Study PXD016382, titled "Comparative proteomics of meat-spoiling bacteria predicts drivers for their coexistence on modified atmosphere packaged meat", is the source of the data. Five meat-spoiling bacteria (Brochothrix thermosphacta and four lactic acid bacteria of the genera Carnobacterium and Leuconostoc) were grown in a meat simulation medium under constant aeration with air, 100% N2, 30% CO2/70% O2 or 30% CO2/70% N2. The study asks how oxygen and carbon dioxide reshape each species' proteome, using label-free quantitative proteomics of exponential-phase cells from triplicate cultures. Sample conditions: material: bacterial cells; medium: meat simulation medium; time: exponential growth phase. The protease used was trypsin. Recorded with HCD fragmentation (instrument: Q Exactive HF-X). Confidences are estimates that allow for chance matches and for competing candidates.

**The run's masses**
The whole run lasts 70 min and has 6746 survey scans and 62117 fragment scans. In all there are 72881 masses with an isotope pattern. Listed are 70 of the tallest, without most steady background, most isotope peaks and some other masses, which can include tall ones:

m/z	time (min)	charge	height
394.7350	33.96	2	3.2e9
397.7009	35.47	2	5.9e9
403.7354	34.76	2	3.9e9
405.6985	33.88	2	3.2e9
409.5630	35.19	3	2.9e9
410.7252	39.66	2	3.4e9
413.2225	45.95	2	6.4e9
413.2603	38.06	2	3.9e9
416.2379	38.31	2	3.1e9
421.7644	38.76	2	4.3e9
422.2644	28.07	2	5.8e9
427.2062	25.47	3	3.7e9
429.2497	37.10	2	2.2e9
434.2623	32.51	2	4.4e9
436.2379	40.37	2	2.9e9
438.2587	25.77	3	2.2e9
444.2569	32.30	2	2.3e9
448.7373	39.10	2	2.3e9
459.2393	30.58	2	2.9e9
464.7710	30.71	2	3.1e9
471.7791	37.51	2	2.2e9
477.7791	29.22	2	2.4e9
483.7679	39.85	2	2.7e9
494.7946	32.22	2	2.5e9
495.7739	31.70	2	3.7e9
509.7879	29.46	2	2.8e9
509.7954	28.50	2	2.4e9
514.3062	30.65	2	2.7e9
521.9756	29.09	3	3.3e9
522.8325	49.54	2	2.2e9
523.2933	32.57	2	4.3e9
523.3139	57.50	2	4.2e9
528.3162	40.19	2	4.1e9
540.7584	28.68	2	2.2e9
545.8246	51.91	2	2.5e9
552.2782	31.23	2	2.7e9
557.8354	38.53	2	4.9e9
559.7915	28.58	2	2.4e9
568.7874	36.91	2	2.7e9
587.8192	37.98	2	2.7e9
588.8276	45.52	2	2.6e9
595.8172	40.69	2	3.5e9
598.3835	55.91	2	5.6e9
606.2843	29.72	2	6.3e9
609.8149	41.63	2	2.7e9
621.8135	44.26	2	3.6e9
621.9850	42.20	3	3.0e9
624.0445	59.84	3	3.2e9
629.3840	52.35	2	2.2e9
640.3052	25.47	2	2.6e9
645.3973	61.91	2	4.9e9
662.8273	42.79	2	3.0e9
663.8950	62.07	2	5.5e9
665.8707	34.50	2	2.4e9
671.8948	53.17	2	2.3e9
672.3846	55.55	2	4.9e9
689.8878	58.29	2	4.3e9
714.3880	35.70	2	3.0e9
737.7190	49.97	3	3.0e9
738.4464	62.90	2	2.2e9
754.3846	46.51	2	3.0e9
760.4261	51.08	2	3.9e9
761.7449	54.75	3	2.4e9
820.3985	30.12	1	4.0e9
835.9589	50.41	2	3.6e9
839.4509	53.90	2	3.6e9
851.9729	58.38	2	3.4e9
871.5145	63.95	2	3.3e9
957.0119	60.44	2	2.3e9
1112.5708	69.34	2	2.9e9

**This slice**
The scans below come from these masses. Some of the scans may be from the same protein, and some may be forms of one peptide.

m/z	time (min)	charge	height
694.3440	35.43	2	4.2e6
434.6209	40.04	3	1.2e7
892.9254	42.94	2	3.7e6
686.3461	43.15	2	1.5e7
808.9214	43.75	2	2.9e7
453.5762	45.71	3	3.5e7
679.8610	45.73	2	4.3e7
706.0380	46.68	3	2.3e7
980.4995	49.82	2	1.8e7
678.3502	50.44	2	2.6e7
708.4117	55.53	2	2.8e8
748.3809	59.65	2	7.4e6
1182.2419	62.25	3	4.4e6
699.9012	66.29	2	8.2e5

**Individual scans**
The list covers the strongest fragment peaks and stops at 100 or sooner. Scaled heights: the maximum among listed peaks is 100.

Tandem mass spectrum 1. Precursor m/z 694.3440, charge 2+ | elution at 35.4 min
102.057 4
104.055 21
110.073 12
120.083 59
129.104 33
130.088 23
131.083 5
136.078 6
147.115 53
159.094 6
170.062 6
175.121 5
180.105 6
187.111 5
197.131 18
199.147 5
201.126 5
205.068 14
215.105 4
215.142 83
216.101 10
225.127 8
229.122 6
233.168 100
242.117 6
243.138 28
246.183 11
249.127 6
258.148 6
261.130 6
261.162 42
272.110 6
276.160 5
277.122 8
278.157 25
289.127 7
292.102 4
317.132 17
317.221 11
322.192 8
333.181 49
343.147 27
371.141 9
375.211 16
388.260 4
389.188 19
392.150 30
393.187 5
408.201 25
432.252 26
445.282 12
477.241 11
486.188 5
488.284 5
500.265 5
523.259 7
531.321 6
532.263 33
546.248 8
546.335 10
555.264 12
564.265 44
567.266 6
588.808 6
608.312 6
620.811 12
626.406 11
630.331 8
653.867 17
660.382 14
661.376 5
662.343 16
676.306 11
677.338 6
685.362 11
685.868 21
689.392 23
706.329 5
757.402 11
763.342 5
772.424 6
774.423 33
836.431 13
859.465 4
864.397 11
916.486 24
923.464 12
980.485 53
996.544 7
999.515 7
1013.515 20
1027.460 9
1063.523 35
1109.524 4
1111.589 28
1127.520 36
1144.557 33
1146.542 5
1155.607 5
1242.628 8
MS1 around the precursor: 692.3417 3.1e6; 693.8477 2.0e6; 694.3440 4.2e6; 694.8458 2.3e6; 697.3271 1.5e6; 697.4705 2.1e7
Proposed peptide: FIM[+15.9949]GSM[+15.9949]GTVVGEK
Conf.: 99%
From: Acetyl-coenzyme A carboxylase carboxyl transferase subunit beta (accD, A0AAW8REC1)
What each peak is: {"102.06": "imm E", "104.06": "imm M", "120.08": "imm F", "129.10": "y1-H2O", "130.09": "y1-NH3", "147.12": "y1", "233.17": "a2", "258.15": "y2-H2O", "261.16": "b2", "276.16": "y2", "292.10": "M[+15.9949]GS internal", "333.18": "y3", "408.20": "b3", "432.25": "y4", "531.32": "y5", "532.26": "y11-CH4SO²⁺", "555.26": "y11-H2O²⁺", "564.27": "y11²⁺", "588.81": "y12-CH4SO²⁺", "620.81": "y12²⁺", "662.34": "parent-CH4SO²⁺", "689.39": "y7", "836.43": "y8", "859.47": "y9-CH4SO", "916.49": "y10-CH4SO", "923.46": "y9", "980.49": "y10", "1063.52": "y11-CH4SO", "1127.52": "y11"}

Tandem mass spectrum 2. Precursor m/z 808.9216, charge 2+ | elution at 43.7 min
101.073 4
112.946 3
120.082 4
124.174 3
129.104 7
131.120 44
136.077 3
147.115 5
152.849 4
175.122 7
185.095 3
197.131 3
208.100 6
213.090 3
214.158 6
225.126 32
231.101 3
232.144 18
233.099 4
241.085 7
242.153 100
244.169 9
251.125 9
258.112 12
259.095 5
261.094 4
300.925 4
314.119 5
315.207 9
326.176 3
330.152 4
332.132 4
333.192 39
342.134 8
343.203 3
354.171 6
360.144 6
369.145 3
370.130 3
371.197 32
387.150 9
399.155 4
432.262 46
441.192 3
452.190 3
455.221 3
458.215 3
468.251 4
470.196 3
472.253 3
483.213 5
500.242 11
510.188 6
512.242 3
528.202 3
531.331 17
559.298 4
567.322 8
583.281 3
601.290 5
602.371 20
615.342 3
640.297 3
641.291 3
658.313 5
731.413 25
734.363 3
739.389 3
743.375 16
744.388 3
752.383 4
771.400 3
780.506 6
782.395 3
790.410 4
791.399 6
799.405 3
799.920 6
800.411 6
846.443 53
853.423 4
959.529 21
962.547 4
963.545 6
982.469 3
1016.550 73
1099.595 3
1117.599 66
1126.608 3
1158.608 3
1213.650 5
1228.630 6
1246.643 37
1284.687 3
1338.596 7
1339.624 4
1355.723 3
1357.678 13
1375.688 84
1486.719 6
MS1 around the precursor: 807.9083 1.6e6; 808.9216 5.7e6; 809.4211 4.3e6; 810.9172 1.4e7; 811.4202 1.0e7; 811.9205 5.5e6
Proposed peptide: LQEETGLDEAVVTGR
Conf.: 99%
From: Acetyl-coenzyme A carboxylase carboxyl transferase subunit beta (accD, A0AAW8REC1)
What each peak is: {"101.07": "imm Q", "175.12": "y1", "213.09": "ET-H2O internal", "214.16": "a2", "225.13": "b2-NH3", "231.10": "ET internal", "232.14": "y2", "241.09": "EE-H2O internal", "242.15": "b2", "258.11": "QE internal", "259.10": "EE internal", "333.19": "y3", "342.13": "EET-H2O internal", "343.20": "a3", "354.17": "b3-NH3", "360.14": "EET internal", "371.20": "b3", "432.26": "y4", "483.21": "b4-NH3", "500.24": "b4", "531.33": "y5", "559.30": "y11²⁺", "583.28": "b5-H2O", "601.29": "b5", "602.37": "y6", "640.30": "b6-H2O", "641.29": "b6-NH3", "658.31": "b6", "731.41": "y7", "743.38": "y14-H2O²⁺", "752.38": "y14²⁺", "771.40": "b7", "799.92": "parent-H2O²⁺", "800.41": "parent-NH3²⁺", "846.44": "y8", "959.53": "y9", "1016.55": "y10", "1099.60": "y11-H2O", "1117.60": "y11", "1228.63": "y12-H2O", "1246.64": "y12", "1357.68": "y13-H2O", "1375.69": "y13", "1486.72": "y14-NH3"}

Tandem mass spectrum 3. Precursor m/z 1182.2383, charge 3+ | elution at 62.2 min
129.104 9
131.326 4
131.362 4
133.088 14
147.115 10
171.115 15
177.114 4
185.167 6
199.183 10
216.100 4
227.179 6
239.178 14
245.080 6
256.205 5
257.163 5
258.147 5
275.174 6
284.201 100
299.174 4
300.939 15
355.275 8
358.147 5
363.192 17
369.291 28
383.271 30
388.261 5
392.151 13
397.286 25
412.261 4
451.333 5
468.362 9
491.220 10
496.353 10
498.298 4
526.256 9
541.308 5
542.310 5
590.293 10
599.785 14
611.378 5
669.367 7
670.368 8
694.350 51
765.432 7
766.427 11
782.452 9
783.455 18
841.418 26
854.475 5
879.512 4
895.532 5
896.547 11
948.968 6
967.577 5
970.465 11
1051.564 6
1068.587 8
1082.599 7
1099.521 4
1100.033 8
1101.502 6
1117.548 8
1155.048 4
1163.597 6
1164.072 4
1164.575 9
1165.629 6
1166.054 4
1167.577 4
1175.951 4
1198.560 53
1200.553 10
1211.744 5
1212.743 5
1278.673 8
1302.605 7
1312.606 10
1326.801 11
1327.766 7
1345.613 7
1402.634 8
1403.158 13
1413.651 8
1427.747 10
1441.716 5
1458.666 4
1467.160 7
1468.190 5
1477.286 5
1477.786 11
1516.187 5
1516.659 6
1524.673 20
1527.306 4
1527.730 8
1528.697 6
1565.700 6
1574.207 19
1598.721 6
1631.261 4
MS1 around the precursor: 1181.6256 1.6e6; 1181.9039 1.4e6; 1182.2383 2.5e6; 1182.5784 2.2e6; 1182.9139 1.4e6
Proposed peptide: IGLIVDENSFEEWDKGLANTNPMEFPAYSEK selected as M+1
Conf.: 98%
From: Acetyl-coenzyme A carboxylase carboxyl transferase subunit beta (accD, A0AAW8REC1)
What each peak is: {"129.10": "y1-H2O", "147.12": "y1", "171.12": "b2", "199.18": "LI-CO internal", "216.10": "NT internal", "227.18": "LI internal", "245.08": "DE internal", "256.21": "a3", "258.15": "y2-H2O", "284.20": "b3", "299.17": "LAN internal", "358.15": "PME internal", "363.19": "y3", "369.29": "a4", "383.27": "GLIV internal", "397.29": "b4", "468.36": "a5", "496.35": "b5", "526.26": "y4", "599.79": "y10²⁺", "611.38": "b6", "694.35": "y6", "841.42": "y7", "854.48": "b8", "948.97": "y17²⁺", "970.47": "y8", "1099.52": "y19²⁺", "1101.50": "y9", "1155.05": "y20-H2O²⁺", "1164.58": "b21-H2O²⁺", "1198.56": "y10", "1312.61": "y11", "1345.61": "y23²⁺", "1402.63": "y24²⁺", "1413.65": "y12", "1458.67": "y25-NH3²⁺", "1467.16": "y25²⁺", "1516.19": "y26-NH3²⁺", "1524.67": "y26²⁺", "1565.70": "y27-NH3²⁺", "1574.21": "y27²⁺", "1598.72": "y14"}

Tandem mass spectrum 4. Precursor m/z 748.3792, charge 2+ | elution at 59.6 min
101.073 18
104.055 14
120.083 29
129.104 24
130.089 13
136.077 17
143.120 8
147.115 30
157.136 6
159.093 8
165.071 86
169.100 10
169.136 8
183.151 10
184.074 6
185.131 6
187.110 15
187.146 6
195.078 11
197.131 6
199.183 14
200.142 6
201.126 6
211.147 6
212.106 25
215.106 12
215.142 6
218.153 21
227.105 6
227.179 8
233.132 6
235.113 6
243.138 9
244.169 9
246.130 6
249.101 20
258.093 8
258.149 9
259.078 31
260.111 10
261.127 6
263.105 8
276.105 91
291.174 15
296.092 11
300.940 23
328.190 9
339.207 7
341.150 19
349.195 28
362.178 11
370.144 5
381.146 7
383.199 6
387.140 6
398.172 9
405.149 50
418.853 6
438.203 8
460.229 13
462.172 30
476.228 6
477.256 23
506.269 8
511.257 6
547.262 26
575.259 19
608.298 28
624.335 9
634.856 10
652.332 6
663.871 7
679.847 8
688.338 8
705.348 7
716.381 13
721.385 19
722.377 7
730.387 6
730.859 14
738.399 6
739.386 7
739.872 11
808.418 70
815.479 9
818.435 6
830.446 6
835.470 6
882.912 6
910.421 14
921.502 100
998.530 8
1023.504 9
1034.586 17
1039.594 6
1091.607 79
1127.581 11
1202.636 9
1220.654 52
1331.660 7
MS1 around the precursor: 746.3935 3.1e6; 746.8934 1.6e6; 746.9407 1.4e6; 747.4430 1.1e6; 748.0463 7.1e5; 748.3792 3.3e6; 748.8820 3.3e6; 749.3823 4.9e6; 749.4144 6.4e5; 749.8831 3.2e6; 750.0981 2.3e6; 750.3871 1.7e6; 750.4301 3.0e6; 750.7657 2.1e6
Proposed peptide: M[+15.9949]QEGILSLMQMAK
Conf.: 99%
From: Acetyl-coenzyme A carboxylase carboxyl transferase subunit beta (accD, A0AAW8REC1)
What each peak is: {"101.07": "imm Q", "104.06": "imm M", "129.10": "y1-H2O", "130.09": "y1-NH3", "147.12": "y1", "199.18": "IL-CO internal", "200.14": "y2-H2O", "201.13": "y2-NH3", "212.11": "b2-CH4SO", "218.15": "y2", "227.18": "IL internal", "258.09": "b2-H2O", "259.08": "b2-NH3", "260.11": "MQ internal", "276.11": "b2", "341.15": "b3-CH4SO", "349.20": "y3", "387.14": "b3-H2O", "398.17": "b4-CH4SO", "405.15": "b3", "460.23": "y4-NH3", "462.17": "b4", "477.26": "y4", "511.26": "b5-CH4SO", "547.26": "a5", "575.26": "b5", "608.30": "y5", "688.34": "b6", "716.38": "parent-CH4SO²⁺", "721.39": "y6", "739.87": "parent-NH3²⁺", "808.42": "y7", "921.50": "y8", "1034.59": "y9", "1091.61": "y10", "1202.64": "y11-H2O", "1220.65": "y11"}

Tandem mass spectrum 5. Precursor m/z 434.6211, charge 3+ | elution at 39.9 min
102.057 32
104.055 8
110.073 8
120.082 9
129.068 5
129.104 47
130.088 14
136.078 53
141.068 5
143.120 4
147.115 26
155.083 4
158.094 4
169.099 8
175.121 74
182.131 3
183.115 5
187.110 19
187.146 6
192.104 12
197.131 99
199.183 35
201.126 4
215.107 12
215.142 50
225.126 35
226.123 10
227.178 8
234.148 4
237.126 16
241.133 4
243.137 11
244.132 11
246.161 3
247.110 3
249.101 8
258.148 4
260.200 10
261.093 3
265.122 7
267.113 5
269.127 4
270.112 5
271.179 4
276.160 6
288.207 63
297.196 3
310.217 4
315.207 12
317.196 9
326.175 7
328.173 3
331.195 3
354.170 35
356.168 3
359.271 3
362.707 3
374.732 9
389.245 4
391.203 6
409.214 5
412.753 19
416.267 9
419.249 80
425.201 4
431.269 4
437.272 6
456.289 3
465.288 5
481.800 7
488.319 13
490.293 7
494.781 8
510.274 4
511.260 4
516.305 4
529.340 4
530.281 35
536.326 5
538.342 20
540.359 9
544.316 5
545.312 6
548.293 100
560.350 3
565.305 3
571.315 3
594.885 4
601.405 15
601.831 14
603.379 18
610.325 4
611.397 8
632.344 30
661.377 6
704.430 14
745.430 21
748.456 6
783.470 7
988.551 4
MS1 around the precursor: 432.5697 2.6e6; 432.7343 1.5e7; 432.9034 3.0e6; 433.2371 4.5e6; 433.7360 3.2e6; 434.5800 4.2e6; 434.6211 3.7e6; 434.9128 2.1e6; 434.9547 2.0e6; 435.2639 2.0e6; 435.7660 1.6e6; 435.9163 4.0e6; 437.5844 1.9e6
Proposed peptide: LILTLHAPKPAK
Conf.: 90%
From: Acetyl-coenzyme A carboxylase carboxyl transferase subunit beta (accD, A0AAW8REC1)
What each peak is: {"110.07": "imm H", "129.10": "y1-H2O", "130.09": "y1-NH3", "147.12": "y1", "199.18": "a2", "201.13": "y2-NH3", "227.18": "b2", "297.20": "y3-H2O", "315.21": "y3", "374.73": "y7²⁺", "481.80": "y9²⁺", "529.34": "y10-H2O²⁺", "538.34": "y10²⁺", "540.36": "y5", "594.89": "y11²⁺", "611.40": "y6", "748.46": "y7"}

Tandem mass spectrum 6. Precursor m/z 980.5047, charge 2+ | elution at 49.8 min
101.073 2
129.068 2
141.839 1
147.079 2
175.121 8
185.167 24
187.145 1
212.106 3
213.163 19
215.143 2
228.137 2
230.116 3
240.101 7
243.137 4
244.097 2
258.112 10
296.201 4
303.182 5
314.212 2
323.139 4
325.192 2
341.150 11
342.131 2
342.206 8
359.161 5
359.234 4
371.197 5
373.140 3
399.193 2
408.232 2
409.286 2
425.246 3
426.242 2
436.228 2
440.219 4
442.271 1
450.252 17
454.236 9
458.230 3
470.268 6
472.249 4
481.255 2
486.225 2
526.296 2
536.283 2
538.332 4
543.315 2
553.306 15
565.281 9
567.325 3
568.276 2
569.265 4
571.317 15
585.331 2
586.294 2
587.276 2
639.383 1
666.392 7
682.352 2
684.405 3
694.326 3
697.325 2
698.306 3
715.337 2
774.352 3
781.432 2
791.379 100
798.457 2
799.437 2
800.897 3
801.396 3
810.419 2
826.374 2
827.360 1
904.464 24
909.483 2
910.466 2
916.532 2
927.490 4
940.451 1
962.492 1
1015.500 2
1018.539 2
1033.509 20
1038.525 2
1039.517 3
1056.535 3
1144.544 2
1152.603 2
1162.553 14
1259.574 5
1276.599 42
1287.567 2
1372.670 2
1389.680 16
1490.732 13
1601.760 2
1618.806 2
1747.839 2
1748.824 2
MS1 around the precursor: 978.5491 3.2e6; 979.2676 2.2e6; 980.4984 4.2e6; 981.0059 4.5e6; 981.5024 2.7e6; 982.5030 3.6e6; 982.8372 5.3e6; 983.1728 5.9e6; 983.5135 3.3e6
Proposed peptide: VIEQTINEELPEDFQR
Conf.: 99%
From: Acetyl-coenzyme A carboxylase carboxyl transferase subunit beta (accD, A0AAW8REC1)
What each peak is: {"101.07": "imm Q", "175.12": "y1", "185.17": "a2", "187.15": "TI-CO internal", "212.11": "QT-H2O internal", "213.16": "b2", "215.14": "TI internal", "228.14": "IN internal", "230.12": "QT internal", "240.10": "EQ-H2O internal", "243.14": "IE internal", "244.10": "NE internal", "258.11": "EQ internal", "303.18": "y2", "314.21": "a3", "341.15": "EQT-H2O internal", "342.13": "PED internal", "342.21": "b3", "359.16": "EQT internal", "371.20": "IEQ internal", "373.14": "NEE internal", "442.27": "a4", "450.25": "y3", "458.23": "TINE internal", "470.27": "b4", "472.25": "IEQT internal", "486.23": "INEE internal", "553.31": "b5-H2O", "565.28": "y4", "571.32": "b5", "666.39": "b6-H2O", "684.41": "b6", "694.33": "y5", "774.35": "y6-NH3", "791.38": "y6", "800.90": "y13-H2O²⁺", "801.40": "y13-H2O²⁺ M+1", "904.46": "y7", "909.48": "b8-H2O", "910.47": "b8-NH3", "927.49": "b8", "1015.50": "y8-H2O", "1033.51": "y8", "1038.53": "b9-H2O", "1039.52": "b9-NH3", "1056.54": "b9", "1144.54": "y9-H2O", "1152.60": "b10-NH3", "1162.55": "y9", "1259.57": "y10-NH3", "1276.60": "y10", "1389.68": "y11", "1490.73": "y12", "1601.76": "y13-NH3", "1618.81": "y13", "1747.84": "y14"}

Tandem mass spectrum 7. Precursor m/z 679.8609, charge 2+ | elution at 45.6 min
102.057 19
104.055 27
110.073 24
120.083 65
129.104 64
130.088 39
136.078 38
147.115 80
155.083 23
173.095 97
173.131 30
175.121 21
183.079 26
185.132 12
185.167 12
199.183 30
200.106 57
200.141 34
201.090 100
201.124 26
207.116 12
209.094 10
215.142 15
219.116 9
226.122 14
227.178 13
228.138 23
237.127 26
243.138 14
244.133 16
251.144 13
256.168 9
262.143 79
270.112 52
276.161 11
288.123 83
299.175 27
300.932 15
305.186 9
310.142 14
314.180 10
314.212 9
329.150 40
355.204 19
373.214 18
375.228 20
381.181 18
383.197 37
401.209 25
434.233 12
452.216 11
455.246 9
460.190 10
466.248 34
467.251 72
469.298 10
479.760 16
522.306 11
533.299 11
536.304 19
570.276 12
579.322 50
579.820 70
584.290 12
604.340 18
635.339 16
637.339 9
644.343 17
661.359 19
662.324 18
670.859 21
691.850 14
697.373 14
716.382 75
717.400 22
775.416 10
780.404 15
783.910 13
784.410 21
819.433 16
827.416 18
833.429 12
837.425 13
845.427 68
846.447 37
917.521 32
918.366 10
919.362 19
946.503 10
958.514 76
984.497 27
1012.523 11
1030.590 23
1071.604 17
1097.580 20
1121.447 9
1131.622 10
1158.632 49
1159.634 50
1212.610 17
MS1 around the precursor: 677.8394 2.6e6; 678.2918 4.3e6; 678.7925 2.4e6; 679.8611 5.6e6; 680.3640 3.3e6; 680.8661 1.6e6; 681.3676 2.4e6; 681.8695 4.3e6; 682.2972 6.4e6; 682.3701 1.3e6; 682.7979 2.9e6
Proposed peptide: AESLLEHGFIDK
Conf.: 99%
From: Acetyl-coenzyme A carboxylase carboxyl transferase subunit beta (accD, A0AAW8REC1)
What each peak is: {"102.06": "imm E", "110.07": "imm H", "120.08": "imm F", "129.10": "y1-H2O", "130.09": "y1-NH3", "147.12": "y1", "173.10": "a2", "173.13": "SL-CO internal", "183.08": "b2-H2O", "199.18": "LL-CO internal", "201.09": "b2", "201.12": "SL internal", "215.14": "LE-CO internal", "227.18": "LL internal", "243.14": "LE internal", "244.13": "y2-H2O", "262.14": "y2", "270.11": "b3-H2O", "288.12": "b3", "314.21": "SLL internal", "373.21": "a4", "375.23": "y3", "383.20": "b4-H2O", "401.21": "b4", "455.25": "HGFI internal", "479.76": "y8²⁺", "536.30": "y9²⁺", "579.32": "y5", "579.82": "y10²⁺", "635.34": "y11-H2O²⁺", "644.34": "y11²⁺", "670.86": "parent-H2O²⁺", "716.38": "y6", "780.40": "b7", "827.42": "y7-H2O", "837.43": "b8", "845.43": "y7", "958.51": "y8", "984.50": "b9", "1071.60": "y9", "1097.58": "b10", "1158.63": "y10", "1159.63": "y10 M+1", "1212.61": "b11"}

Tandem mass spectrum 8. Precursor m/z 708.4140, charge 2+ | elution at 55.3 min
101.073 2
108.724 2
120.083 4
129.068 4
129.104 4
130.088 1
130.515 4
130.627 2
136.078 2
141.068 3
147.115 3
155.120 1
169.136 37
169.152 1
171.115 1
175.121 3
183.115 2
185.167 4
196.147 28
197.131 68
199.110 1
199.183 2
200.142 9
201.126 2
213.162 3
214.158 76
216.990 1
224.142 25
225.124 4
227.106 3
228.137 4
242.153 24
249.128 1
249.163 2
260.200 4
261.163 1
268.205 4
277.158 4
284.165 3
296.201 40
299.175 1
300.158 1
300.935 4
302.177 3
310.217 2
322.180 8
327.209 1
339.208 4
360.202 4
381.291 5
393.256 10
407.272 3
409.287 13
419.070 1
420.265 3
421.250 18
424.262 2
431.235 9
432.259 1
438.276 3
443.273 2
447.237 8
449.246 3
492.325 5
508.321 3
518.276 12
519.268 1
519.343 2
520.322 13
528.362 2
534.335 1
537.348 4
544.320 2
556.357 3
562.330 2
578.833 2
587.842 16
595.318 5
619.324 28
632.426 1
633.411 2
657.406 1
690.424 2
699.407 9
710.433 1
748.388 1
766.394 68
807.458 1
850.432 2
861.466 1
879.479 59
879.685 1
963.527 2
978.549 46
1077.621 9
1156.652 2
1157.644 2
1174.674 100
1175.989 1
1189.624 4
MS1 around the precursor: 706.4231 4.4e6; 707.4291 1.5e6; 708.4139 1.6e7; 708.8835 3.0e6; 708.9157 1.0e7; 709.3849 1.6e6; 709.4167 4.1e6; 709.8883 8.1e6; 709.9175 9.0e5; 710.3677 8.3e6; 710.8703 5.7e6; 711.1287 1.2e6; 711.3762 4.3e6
Proposed peptide: QLPVVIFTASGGAR
Conf.: 99%
From: Acetyl-coenzyme A carboxylase carboxyl transferase subunit beta (accD, A0AAW8REC1)
What each peak is: {"101.07": "a1", "120.08": "imm F", "129.07": "GA internal", "169.14": "PV-CO internal", "175.12": "y1", "185.17": "VI-CO internal", "197.13": "PV internal", "213.16": "VI internal", "214.16": "a2", "224.14": "b2-H2O", "225.12": "b2-NH3", "242.15": "b2", "249.13": "FT internal", "261.16": "IF internal", "296.20": "PVV internal", "310.22": "LPV internal", "322.18": "b3-NH3", "339.21": "b3", "360.20": "y4", "409.29": "LPVV internal", "420.27": "b4-H2O", "421.25": "b4-NH3", "431.24": "y9-H2O²⁺", "438.28": "b4", "447.24": "y5", "518.28": "y6", "520.32": "b5-NH3", "537.35": "b5", "556.36": "PVVIF internal", "578.83": "y12-H2O²⁺", "587.84": "y12²⁺", "619.32": "y7", "632.43": "b6-H2O", "633.41": "b6-NH3", "657.41": "PVVIFT internal", "699.41": "parent-H2O²⁺", "748.39": "y8-H2O", "766.39": "y8", "861.47": "y9-H2O", "879.48": "y9", "978.55": "y10", "1077.62": "y11", "1157.64": "y12-NH3", "1174.67": "y12"}

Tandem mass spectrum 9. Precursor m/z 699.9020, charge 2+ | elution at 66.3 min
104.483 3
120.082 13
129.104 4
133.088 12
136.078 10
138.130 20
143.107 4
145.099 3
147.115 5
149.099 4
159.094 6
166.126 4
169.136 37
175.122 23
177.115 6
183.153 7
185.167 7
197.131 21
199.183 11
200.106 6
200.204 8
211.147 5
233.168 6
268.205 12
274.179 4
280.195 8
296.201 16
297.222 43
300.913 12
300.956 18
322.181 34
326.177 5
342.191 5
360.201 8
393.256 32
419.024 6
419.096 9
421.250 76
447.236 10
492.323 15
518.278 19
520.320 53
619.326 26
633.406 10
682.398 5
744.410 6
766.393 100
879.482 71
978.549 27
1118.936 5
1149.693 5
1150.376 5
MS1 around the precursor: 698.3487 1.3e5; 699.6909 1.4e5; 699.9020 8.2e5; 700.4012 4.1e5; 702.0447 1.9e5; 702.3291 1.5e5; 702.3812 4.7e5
Relative to scan 8, this peptide measures about 17.02 Da lighter. The peaks in common include that scan's y1, y4, y5, y6, y7, y8, y9 and y10. Shifted by that mass: that scan's b3 to 322.18, b4 to 421.25, b5 to 520.32.
Proposed peptide: [-17.0265]-QLPVVIFTASGGAR
Conf.: 99%
From: Acetyl-coenzyme A carboxylase carboxyl transferase subunit beta (accD, A0AAW8REC1)
What each peak is: {"120.08": "imm F", "175.12": "y1", "183.15": "LP-CO internal", "197.13": "a2", "211.15": "LP internal", "296.20": "PVV internal", "322.18": "b3", "342.19": "y4-H2O", "360.20": "y4", "393.26": "a4", "421.25": "b4", "447.24": "y5", "492.32": "a5", "518.28": "y6", "520.32": "b5", "619.33": "y7", "633.41": "b6", "766.39": "y8", "879.48": "y9", "978.55": "y10"}

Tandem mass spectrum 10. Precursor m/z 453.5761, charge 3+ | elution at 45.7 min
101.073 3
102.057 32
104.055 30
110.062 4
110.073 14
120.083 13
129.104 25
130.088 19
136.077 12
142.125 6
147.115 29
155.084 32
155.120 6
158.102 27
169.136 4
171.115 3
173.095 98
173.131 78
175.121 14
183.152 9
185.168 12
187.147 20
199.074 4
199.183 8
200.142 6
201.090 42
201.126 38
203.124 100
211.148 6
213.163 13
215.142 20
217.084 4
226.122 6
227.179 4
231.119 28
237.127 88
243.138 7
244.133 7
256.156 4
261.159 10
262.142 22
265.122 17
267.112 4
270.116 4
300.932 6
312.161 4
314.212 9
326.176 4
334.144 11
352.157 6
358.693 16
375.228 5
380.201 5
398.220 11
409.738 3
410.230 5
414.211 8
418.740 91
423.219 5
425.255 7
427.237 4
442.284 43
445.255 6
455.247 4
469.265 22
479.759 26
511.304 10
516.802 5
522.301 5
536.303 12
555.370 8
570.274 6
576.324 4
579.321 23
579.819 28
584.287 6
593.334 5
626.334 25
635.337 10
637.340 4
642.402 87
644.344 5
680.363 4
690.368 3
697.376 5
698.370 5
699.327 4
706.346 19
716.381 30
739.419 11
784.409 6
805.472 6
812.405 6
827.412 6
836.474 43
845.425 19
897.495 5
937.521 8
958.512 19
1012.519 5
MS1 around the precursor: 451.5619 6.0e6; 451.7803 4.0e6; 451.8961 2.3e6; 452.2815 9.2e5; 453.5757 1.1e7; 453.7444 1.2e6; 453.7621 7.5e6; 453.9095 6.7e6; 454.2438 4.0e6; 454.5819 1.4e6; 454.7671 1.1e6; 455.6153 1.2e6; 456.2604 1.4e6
The same neutral mass as scan 7, at another charge and at about the same time. The peaks in common include scan 7's y5, y6, y7, y8, y8²⁺, y9²⁺, y10²⁺ and y11²⁺.
Proposed peptide: AESLLEHGFIDK
Conf.: 99%
From: Acetyl-coenzyme A carboxylase carboxyl transferase subunit beta (accD, A0AAW8REC1)
What each peak is: {"102.06": "imm E", "110.07": "imm H", "120.08": "imm F", "129.10": "y1-H2O", "130.09": "y1-NH3", "147.12": "y1", "173.10": "a2", "201.09": "b2", "244.13": "y2-H2O", "262.14": "y2", "314.21": "SLL internal", "358.69": "y6²⁺", "375.23": "y3", "380.20": "LEH internal", "414.21": "y7-H2O²⁺", "423.22": "y7²⁺", "455.25": "HGFI internal", "479.76": "y8²⁺", "522.30": "y4", "536.30": "y9²⁺", "579.32": "y5", "579.82": "y10²⁺", "635.34": "y11-H2O²⁺", "644.34": "y11²⁺", "698.37": "y6-H2O", "716.38": "y6", "827.41": "y7-H2O", "845.43": "y7", "958.51": "y8"}

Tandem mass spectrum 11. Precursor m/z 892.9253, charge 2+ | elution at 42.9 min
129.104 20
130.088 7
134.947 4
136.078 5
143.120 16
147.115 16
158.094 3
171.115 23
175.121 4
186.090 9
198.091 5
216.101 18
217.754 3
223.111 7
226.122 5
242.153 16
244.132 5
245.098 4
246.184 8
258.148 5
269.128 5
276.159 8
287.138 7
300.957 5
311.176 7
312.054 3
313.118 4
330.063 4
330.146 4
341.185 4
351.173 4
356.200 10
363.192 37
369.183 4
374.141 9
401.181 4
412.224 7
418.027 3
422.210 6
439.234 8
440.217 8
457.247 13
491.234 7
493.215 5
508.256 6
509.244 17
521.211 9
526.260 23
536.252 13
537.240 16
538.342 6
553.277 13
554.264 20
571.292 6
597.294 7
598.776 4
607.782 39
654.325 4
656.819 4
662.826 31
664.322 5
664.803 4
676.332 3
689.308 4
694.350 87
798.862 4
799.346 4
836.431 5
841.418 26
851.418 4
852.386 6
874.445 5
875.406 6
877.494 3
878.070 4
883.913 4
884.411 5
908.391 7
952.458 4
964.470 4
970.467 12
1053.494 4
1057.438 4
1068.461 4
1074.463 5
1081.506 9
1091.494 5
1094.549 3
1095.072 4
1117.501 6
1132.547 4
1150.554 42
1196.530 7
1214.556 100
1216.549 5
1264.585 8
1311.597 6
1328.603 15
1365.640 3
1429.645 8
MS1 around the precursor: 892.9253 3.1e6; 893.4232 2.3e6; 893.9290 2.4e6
Proposed peptide: GLANTNPM[+15.9949]EFPAYSEK
Conf.: 99%
From: Acetyl-coenzyme A carboxylase carboxyl transferase subunit beta (accD, A0AAW8REC1)
What each peak is: {"129.10": "y1-H2O", "130.09": "y1-NH3", "136.08": "imm Y", "143.12": "a2", "147.12": "y1", "158.09": "AN-CO internal", "171.12": "b2", "186.09": "AN internal", "198.09": "NT-H2O internal", "216.10": "NT internal", "242.15": "b3", "245.10": "PM[+15.9949] internal", "258.15": "y2-H2O", "269.13": "ANT-H2O internal", "276.16": "y2", "287.14": "ANT internal", "330.15": "NTN internal", "356.20": "b4", "363.19": "y3", "374.14": "PM[+15.9949]E internal", "401.18": "ANTN internal", "439.23": "b5-H2O", "440.22": "b5-NH3", "457.25": "b5", "521.21": "PM[+15.9949]EF internal", "526.26": "y4", "553.28": "b6-H2O", "554.26": "b6-NH3", "571.29": "b6", "597.29": "y5", "598.78": "y10-H2O²⁺", "607.78": "y10²⁺", "664.80": "y11²⁺", "689.31": "PM[+15.9949]EFPA internal", "694.35": "y6", "798.86": "y14-H2O²⁺", "841.42": "y7", "883.91": "parent-H2O²⁺", "884.41": "parent-NH3²⁺", "952.46": "y8-H2O", "970.47": "y8", "1074.46": "b10-NH3", "1091.49": "b10", "1117.50": "y9", "1150.55": "y10-CH4SO", "1214.56": "y10", "1328.60": "y11", "1429.65": "y12"}

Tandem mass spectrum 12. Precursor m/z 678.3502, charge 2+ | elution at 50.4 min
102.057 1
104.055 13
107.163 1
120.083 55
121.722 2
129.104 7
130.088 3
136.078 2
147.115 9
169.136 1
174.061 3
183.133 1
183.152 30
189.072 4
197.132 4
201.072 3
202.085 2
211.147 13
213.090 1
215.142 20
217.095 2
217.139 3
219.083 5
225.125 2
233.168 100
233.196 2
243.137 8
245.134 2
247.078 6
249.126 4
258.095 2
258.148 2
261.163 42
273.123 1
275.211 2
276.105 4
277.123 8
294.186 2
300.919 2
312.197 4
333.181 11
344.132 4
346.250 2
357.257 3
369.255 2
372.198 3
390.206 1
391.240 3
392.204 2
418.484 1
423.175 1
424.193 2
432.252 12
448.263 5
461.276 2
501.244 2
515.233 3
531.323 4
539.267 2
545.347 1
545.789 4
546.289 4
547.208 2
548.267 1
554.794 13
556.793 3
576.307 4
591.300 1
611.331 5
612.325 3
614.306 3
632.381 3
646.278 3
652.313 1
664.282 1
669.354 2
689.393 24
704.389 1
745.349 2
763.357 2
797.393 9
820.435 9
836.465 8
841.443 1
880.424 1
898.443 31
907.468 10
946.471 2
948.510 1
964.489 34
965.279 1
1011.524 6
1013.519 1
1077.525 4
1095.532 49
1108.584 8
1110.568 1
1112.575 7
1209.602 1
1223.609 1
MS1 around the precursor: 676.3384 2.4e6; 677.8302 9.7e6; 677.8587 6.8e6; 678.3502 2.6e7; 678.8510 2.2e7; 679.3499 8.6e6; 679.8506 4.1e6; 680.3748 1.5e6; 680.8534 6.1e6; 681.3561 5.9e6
Relative to scan 1, this peptide measures about 31.99 Da lighter. Recurring here: scan 1's b2, y1, y3, y4, y5 and y7. Shifted by that mass, divided by the ion's charge: that scan's y11 to 1095.53, y11²⁺ to 548.27.
Proposed peptide: FIMGSMGTVVGEK
Conf.: 99%
From: Acetyl-coenzyme A carboxylase carboxyl transferase subunit beta (accD, A0AAW8REC1)
What each peak is: {"102.06": "imm E", "104.06": "imm M", "120.08": "imm F", "129.10": "y1-H2O", "130.09": "y1-NH3", "147.12": "y1", "189.07": "MG internal", "201.07": "SM-H2O internal", "217.14": "IM-CO internal", "219.08": "SM internal", "233.17": "a2", "245.13": "IM internal", "258.10": "MGS-H2O internal", "258.15": "y2-H2O", "261.16": "b2", "276.11": "MGS internal", "333.18": "y3", "392.20": "b3", "432.25": "y4", "531.32": "y5", "539.27": "y11-H2O²⁺", "548.27": "y11²⁺", "689.39": "y7", "820.44": "y8", "907.47": "y9", "946.47": "y10-H2O", "964.49": "y10", "1077.53": "y11-H2O", "1095.53": "y11"}
Apparently also in the isolation window: EIFEFIDDAKK, charge 2, m/z 677.86; its peaks: b2 243.14, y2 275.21, y3 346.25, b3 390.21, y4 461.28, y5 576.31, y7 836.47, y9 1112.58

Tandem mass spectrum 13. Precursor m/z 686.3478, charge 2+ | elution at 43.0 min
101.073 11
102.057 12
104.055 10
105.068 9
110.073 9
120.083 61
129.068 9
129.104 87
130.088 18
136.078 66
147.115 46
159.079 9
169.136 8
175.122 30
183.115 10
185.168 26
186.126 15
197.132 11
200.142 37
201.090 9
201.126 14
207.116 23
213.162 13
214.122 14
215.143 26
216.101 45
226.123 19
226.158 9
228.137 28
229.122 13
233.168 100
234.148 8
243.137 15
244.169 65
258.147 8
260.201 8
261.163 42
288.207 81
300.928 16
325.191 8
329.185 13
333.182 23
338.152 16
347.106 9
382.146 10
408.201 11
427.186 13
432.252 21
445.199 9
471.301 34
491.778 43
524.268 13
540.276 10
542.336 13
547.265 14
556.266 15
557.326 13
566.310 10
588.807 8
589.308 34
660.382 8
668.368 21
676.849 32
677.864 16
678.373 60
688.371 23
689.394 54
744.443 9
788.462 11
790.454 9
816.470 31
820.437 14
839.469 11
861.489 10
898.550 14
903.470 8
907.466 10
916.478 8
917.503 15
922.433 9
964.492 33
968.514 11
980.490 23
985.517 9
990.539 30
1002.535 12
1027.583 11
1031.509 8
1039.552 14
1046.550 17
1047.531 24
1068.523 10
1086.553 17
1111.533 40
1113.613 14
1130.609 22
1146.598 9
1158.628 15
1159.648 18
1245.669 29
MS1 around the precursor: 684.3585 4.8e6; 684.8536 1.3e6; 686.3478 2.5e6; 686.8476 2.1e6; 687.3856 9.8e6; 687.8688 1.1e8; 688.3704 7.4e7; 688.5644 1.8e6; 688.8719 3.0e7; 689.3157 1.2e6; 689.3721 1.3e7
Against scan 1, this peptide measures about 15.99 Da lighter. Shared peaks include scan 1's b2, b3, y1, y3, y4 and y7. Moved by the same mass, divided by the ion's charge: scan 1's y8 to 820.44, y9 to 907.47, y10 to 964.49, y11 to 1111.53, y11²⁺ to 556.27.
Proposed peptide: FIM[+15.9949]GSMGTVVGEK
Conf.: 99%
From: Acetyl-coenzyme A carboxylase carboxyl transferase subunit beta (accD, A0AAW8REC1)
What each peak is: {"102.06": "imm E", "104.06": "imm M", "120.08": "imm F", "129.10": "y1-H2O", "130.09": "y1-NH3", "147.12": "y1", "233.17": "a2", "258.15": "y2-H2O", "261.16": "b2", "333.18": "y3", "408.20": "b3", "432.25": "y4", "524.27": "y11-CH4SO²⁺", "547.27": "y11-H2O²⁺", "556.27": "y11²⁺", "689.39": "y7", "820.44": "y8", "907.47": "y9", "922.43": "b9-H2O", "964.49": "y10", "1047.53": "y11-CH4SO", "1111.53": "y11"}

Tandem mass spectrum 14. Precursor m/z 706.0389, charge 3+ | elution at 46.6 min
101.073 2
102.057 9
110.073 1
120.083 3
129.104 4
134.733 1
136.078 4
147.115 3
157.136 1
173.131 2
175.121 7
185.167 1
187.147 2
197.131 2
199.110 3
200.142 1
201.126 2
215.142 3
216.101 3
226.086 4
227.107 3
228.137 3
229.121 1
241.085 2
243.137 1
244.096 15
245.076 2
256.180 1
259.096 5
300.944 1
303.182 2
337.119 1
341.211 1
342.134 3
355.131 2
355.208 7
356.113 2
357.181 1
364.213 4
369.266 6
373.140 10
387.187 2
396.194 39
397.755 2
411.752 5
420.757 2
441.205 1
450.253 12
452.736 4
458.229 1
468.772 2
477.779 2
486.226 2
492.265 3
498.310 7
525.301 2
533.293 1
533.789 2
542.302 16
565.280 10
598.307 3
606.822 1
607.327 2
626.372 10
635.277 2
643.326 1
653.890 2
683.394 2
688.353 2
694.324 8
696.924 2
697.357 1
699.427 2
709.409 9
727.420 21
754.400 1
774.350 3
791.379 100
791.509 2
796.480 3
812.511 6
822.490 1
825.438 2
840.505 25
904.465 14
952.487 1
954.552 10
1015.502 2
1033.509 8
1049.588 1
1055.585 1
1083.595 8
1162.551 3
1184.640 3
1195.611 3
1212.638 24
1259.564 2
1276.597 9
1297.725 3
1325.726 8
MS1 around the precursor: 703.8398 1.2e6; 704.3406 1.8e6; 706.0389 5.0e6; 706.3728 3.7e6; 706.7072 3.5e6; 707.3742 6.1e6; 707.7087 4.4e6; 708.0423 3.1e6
Relative to scan 6, this peptide measures about 156.10 Da heavier. Shared peaks include that scan's y3, y4, y5, y6, y7, y8, y9 and y10. Moved by the same mass: that scan's b2 to 369.27 (b3 here), b3 to 498.31 (b4 here), b4 to 626.37 (b5 here), b5 to 727.42 (b6 here), b6 to 840.51 (b7 here).
Proposed peptide: RVIEQTINEELPEDFQR
Conf.: 99%
From: Acetyl-coenzyme A carboxylase carboxyl transferase subunit beta (accD, A0AAW8REC1)
What each peak is: {"101.07": "imm Q", "102.06": "imm E", "120.08": "imm F", "175.12": "y1", "187.15": "TI-CO internal", "197.13": "TI-H2O internal", "199.11": "PE-CO internal", "200.14": "IN-CO internal", "215.14": "TI internal", "216.10": "NE-CO internal", "226.09": "NE-H2O internal", "227.11": "PE internal", "228.14": "IN internal", "241.09": "EE-H2O internal", "243.14": "IE internal", "244.10": "NE internal", "256.18": "b2", "259.10": "EE internal", "303.18": "y2", "342.13": "PED internal", "355.13": "NEE-H2O internal", "355.21": "b6-H2O²⁺", "357.18": "INE internal", "364.21": "b6²⁺", "369.27": "b3", "373.14": "NEE internal", "387.19": "y6-H2O²⁺", "396.19": "y6²⁺", "411.75": "b7-H2O²⁺", "420.76": "b7²⁺", "450.25": "y3", "452.74": "y7²⁺", "458.23": "TINE internal", "468.77": "b8-H2O²⁺", "477.78": "b8²⁺", "486.23": "INEE internal", "498.31": "b4", "533.29": "b9-H2O²⁺", "533.79": "b9-NH3²⁺", "542.30": "b9²⁺", "565.28": "y4", "598.31": "b10-NH3²⁺", "606.82": "b10²⁺", "607.33": "b10²⁺ M+1", "626.37": "b5", "694.32": "y5", "699.43": "a6", "709.41": "b6-H2O", "727.42": "b6", "774.35": "y6-NH3", "791.38": "y6", "812.51": "a7", "822.49": "b7-H2O", "840.51": "b7", "904.47": "y7", "954.55": "b8", "1015.50": "y8-H2O", "1033.51": "y8", "1083.60": "b9", "1162.55": "y9", "1184.64": "a10", "1195.61": "b10-NH3", "1212.64": "b10", "1259.56": "y10-NH3", "1276.60": "y10", "1297.73": "a11", "1325.73": "b11"}

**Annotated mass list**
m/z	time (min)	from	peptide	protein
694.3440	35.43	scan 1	FIM[+15.9949]GSM[+15.9949]GTVVGEK	accD
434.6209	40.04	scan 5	LILTLHAPKPAK	accD
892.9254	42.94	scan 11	GLANTNPM[+15.9949]EFPAYSEK	accD
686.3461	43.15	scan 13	FIM[+15.9949]GSMGTVVGEK	accD
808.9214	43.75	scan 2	LQEETGLDEAVVTGR	accD
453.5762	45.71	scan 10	AESLLEHGFIDK	accD
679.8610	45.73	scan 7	AESLLEHGFIDK	accD
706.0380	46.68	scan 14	RVIEQTINEELPEDFQR	accD
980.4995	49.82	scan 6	VIEQTINEELPEDFQR	accD
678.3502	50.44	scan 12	FIMGSMGTVVGEK	accD
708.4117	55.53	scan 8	QLPVVIFTASGGAR	accD
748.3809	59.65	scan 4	M[+15.9949]QEGILSLMQMAK	accD
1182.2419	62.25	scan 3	IGLIVDENSFEEWDKGLANTNPMEFPAYSEK selected as M+1	accD
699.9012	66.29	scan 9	[-17.0265]-QLPVVIFTASGGAR	accD

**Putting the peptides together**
- Scans 1, 2, 3, 4, 5, 6, 7, 8, 9, 10, 11, 12, 13 and 14: 10 peptides of Acetyl-coenzyme A carboxylase carboxyl transferase subunit beta (accD, A0AAW8REC1). These scans cover residues 68-98, 102-116, 133-145, 157-183, 235-263 and 276-287 of its 292 residues.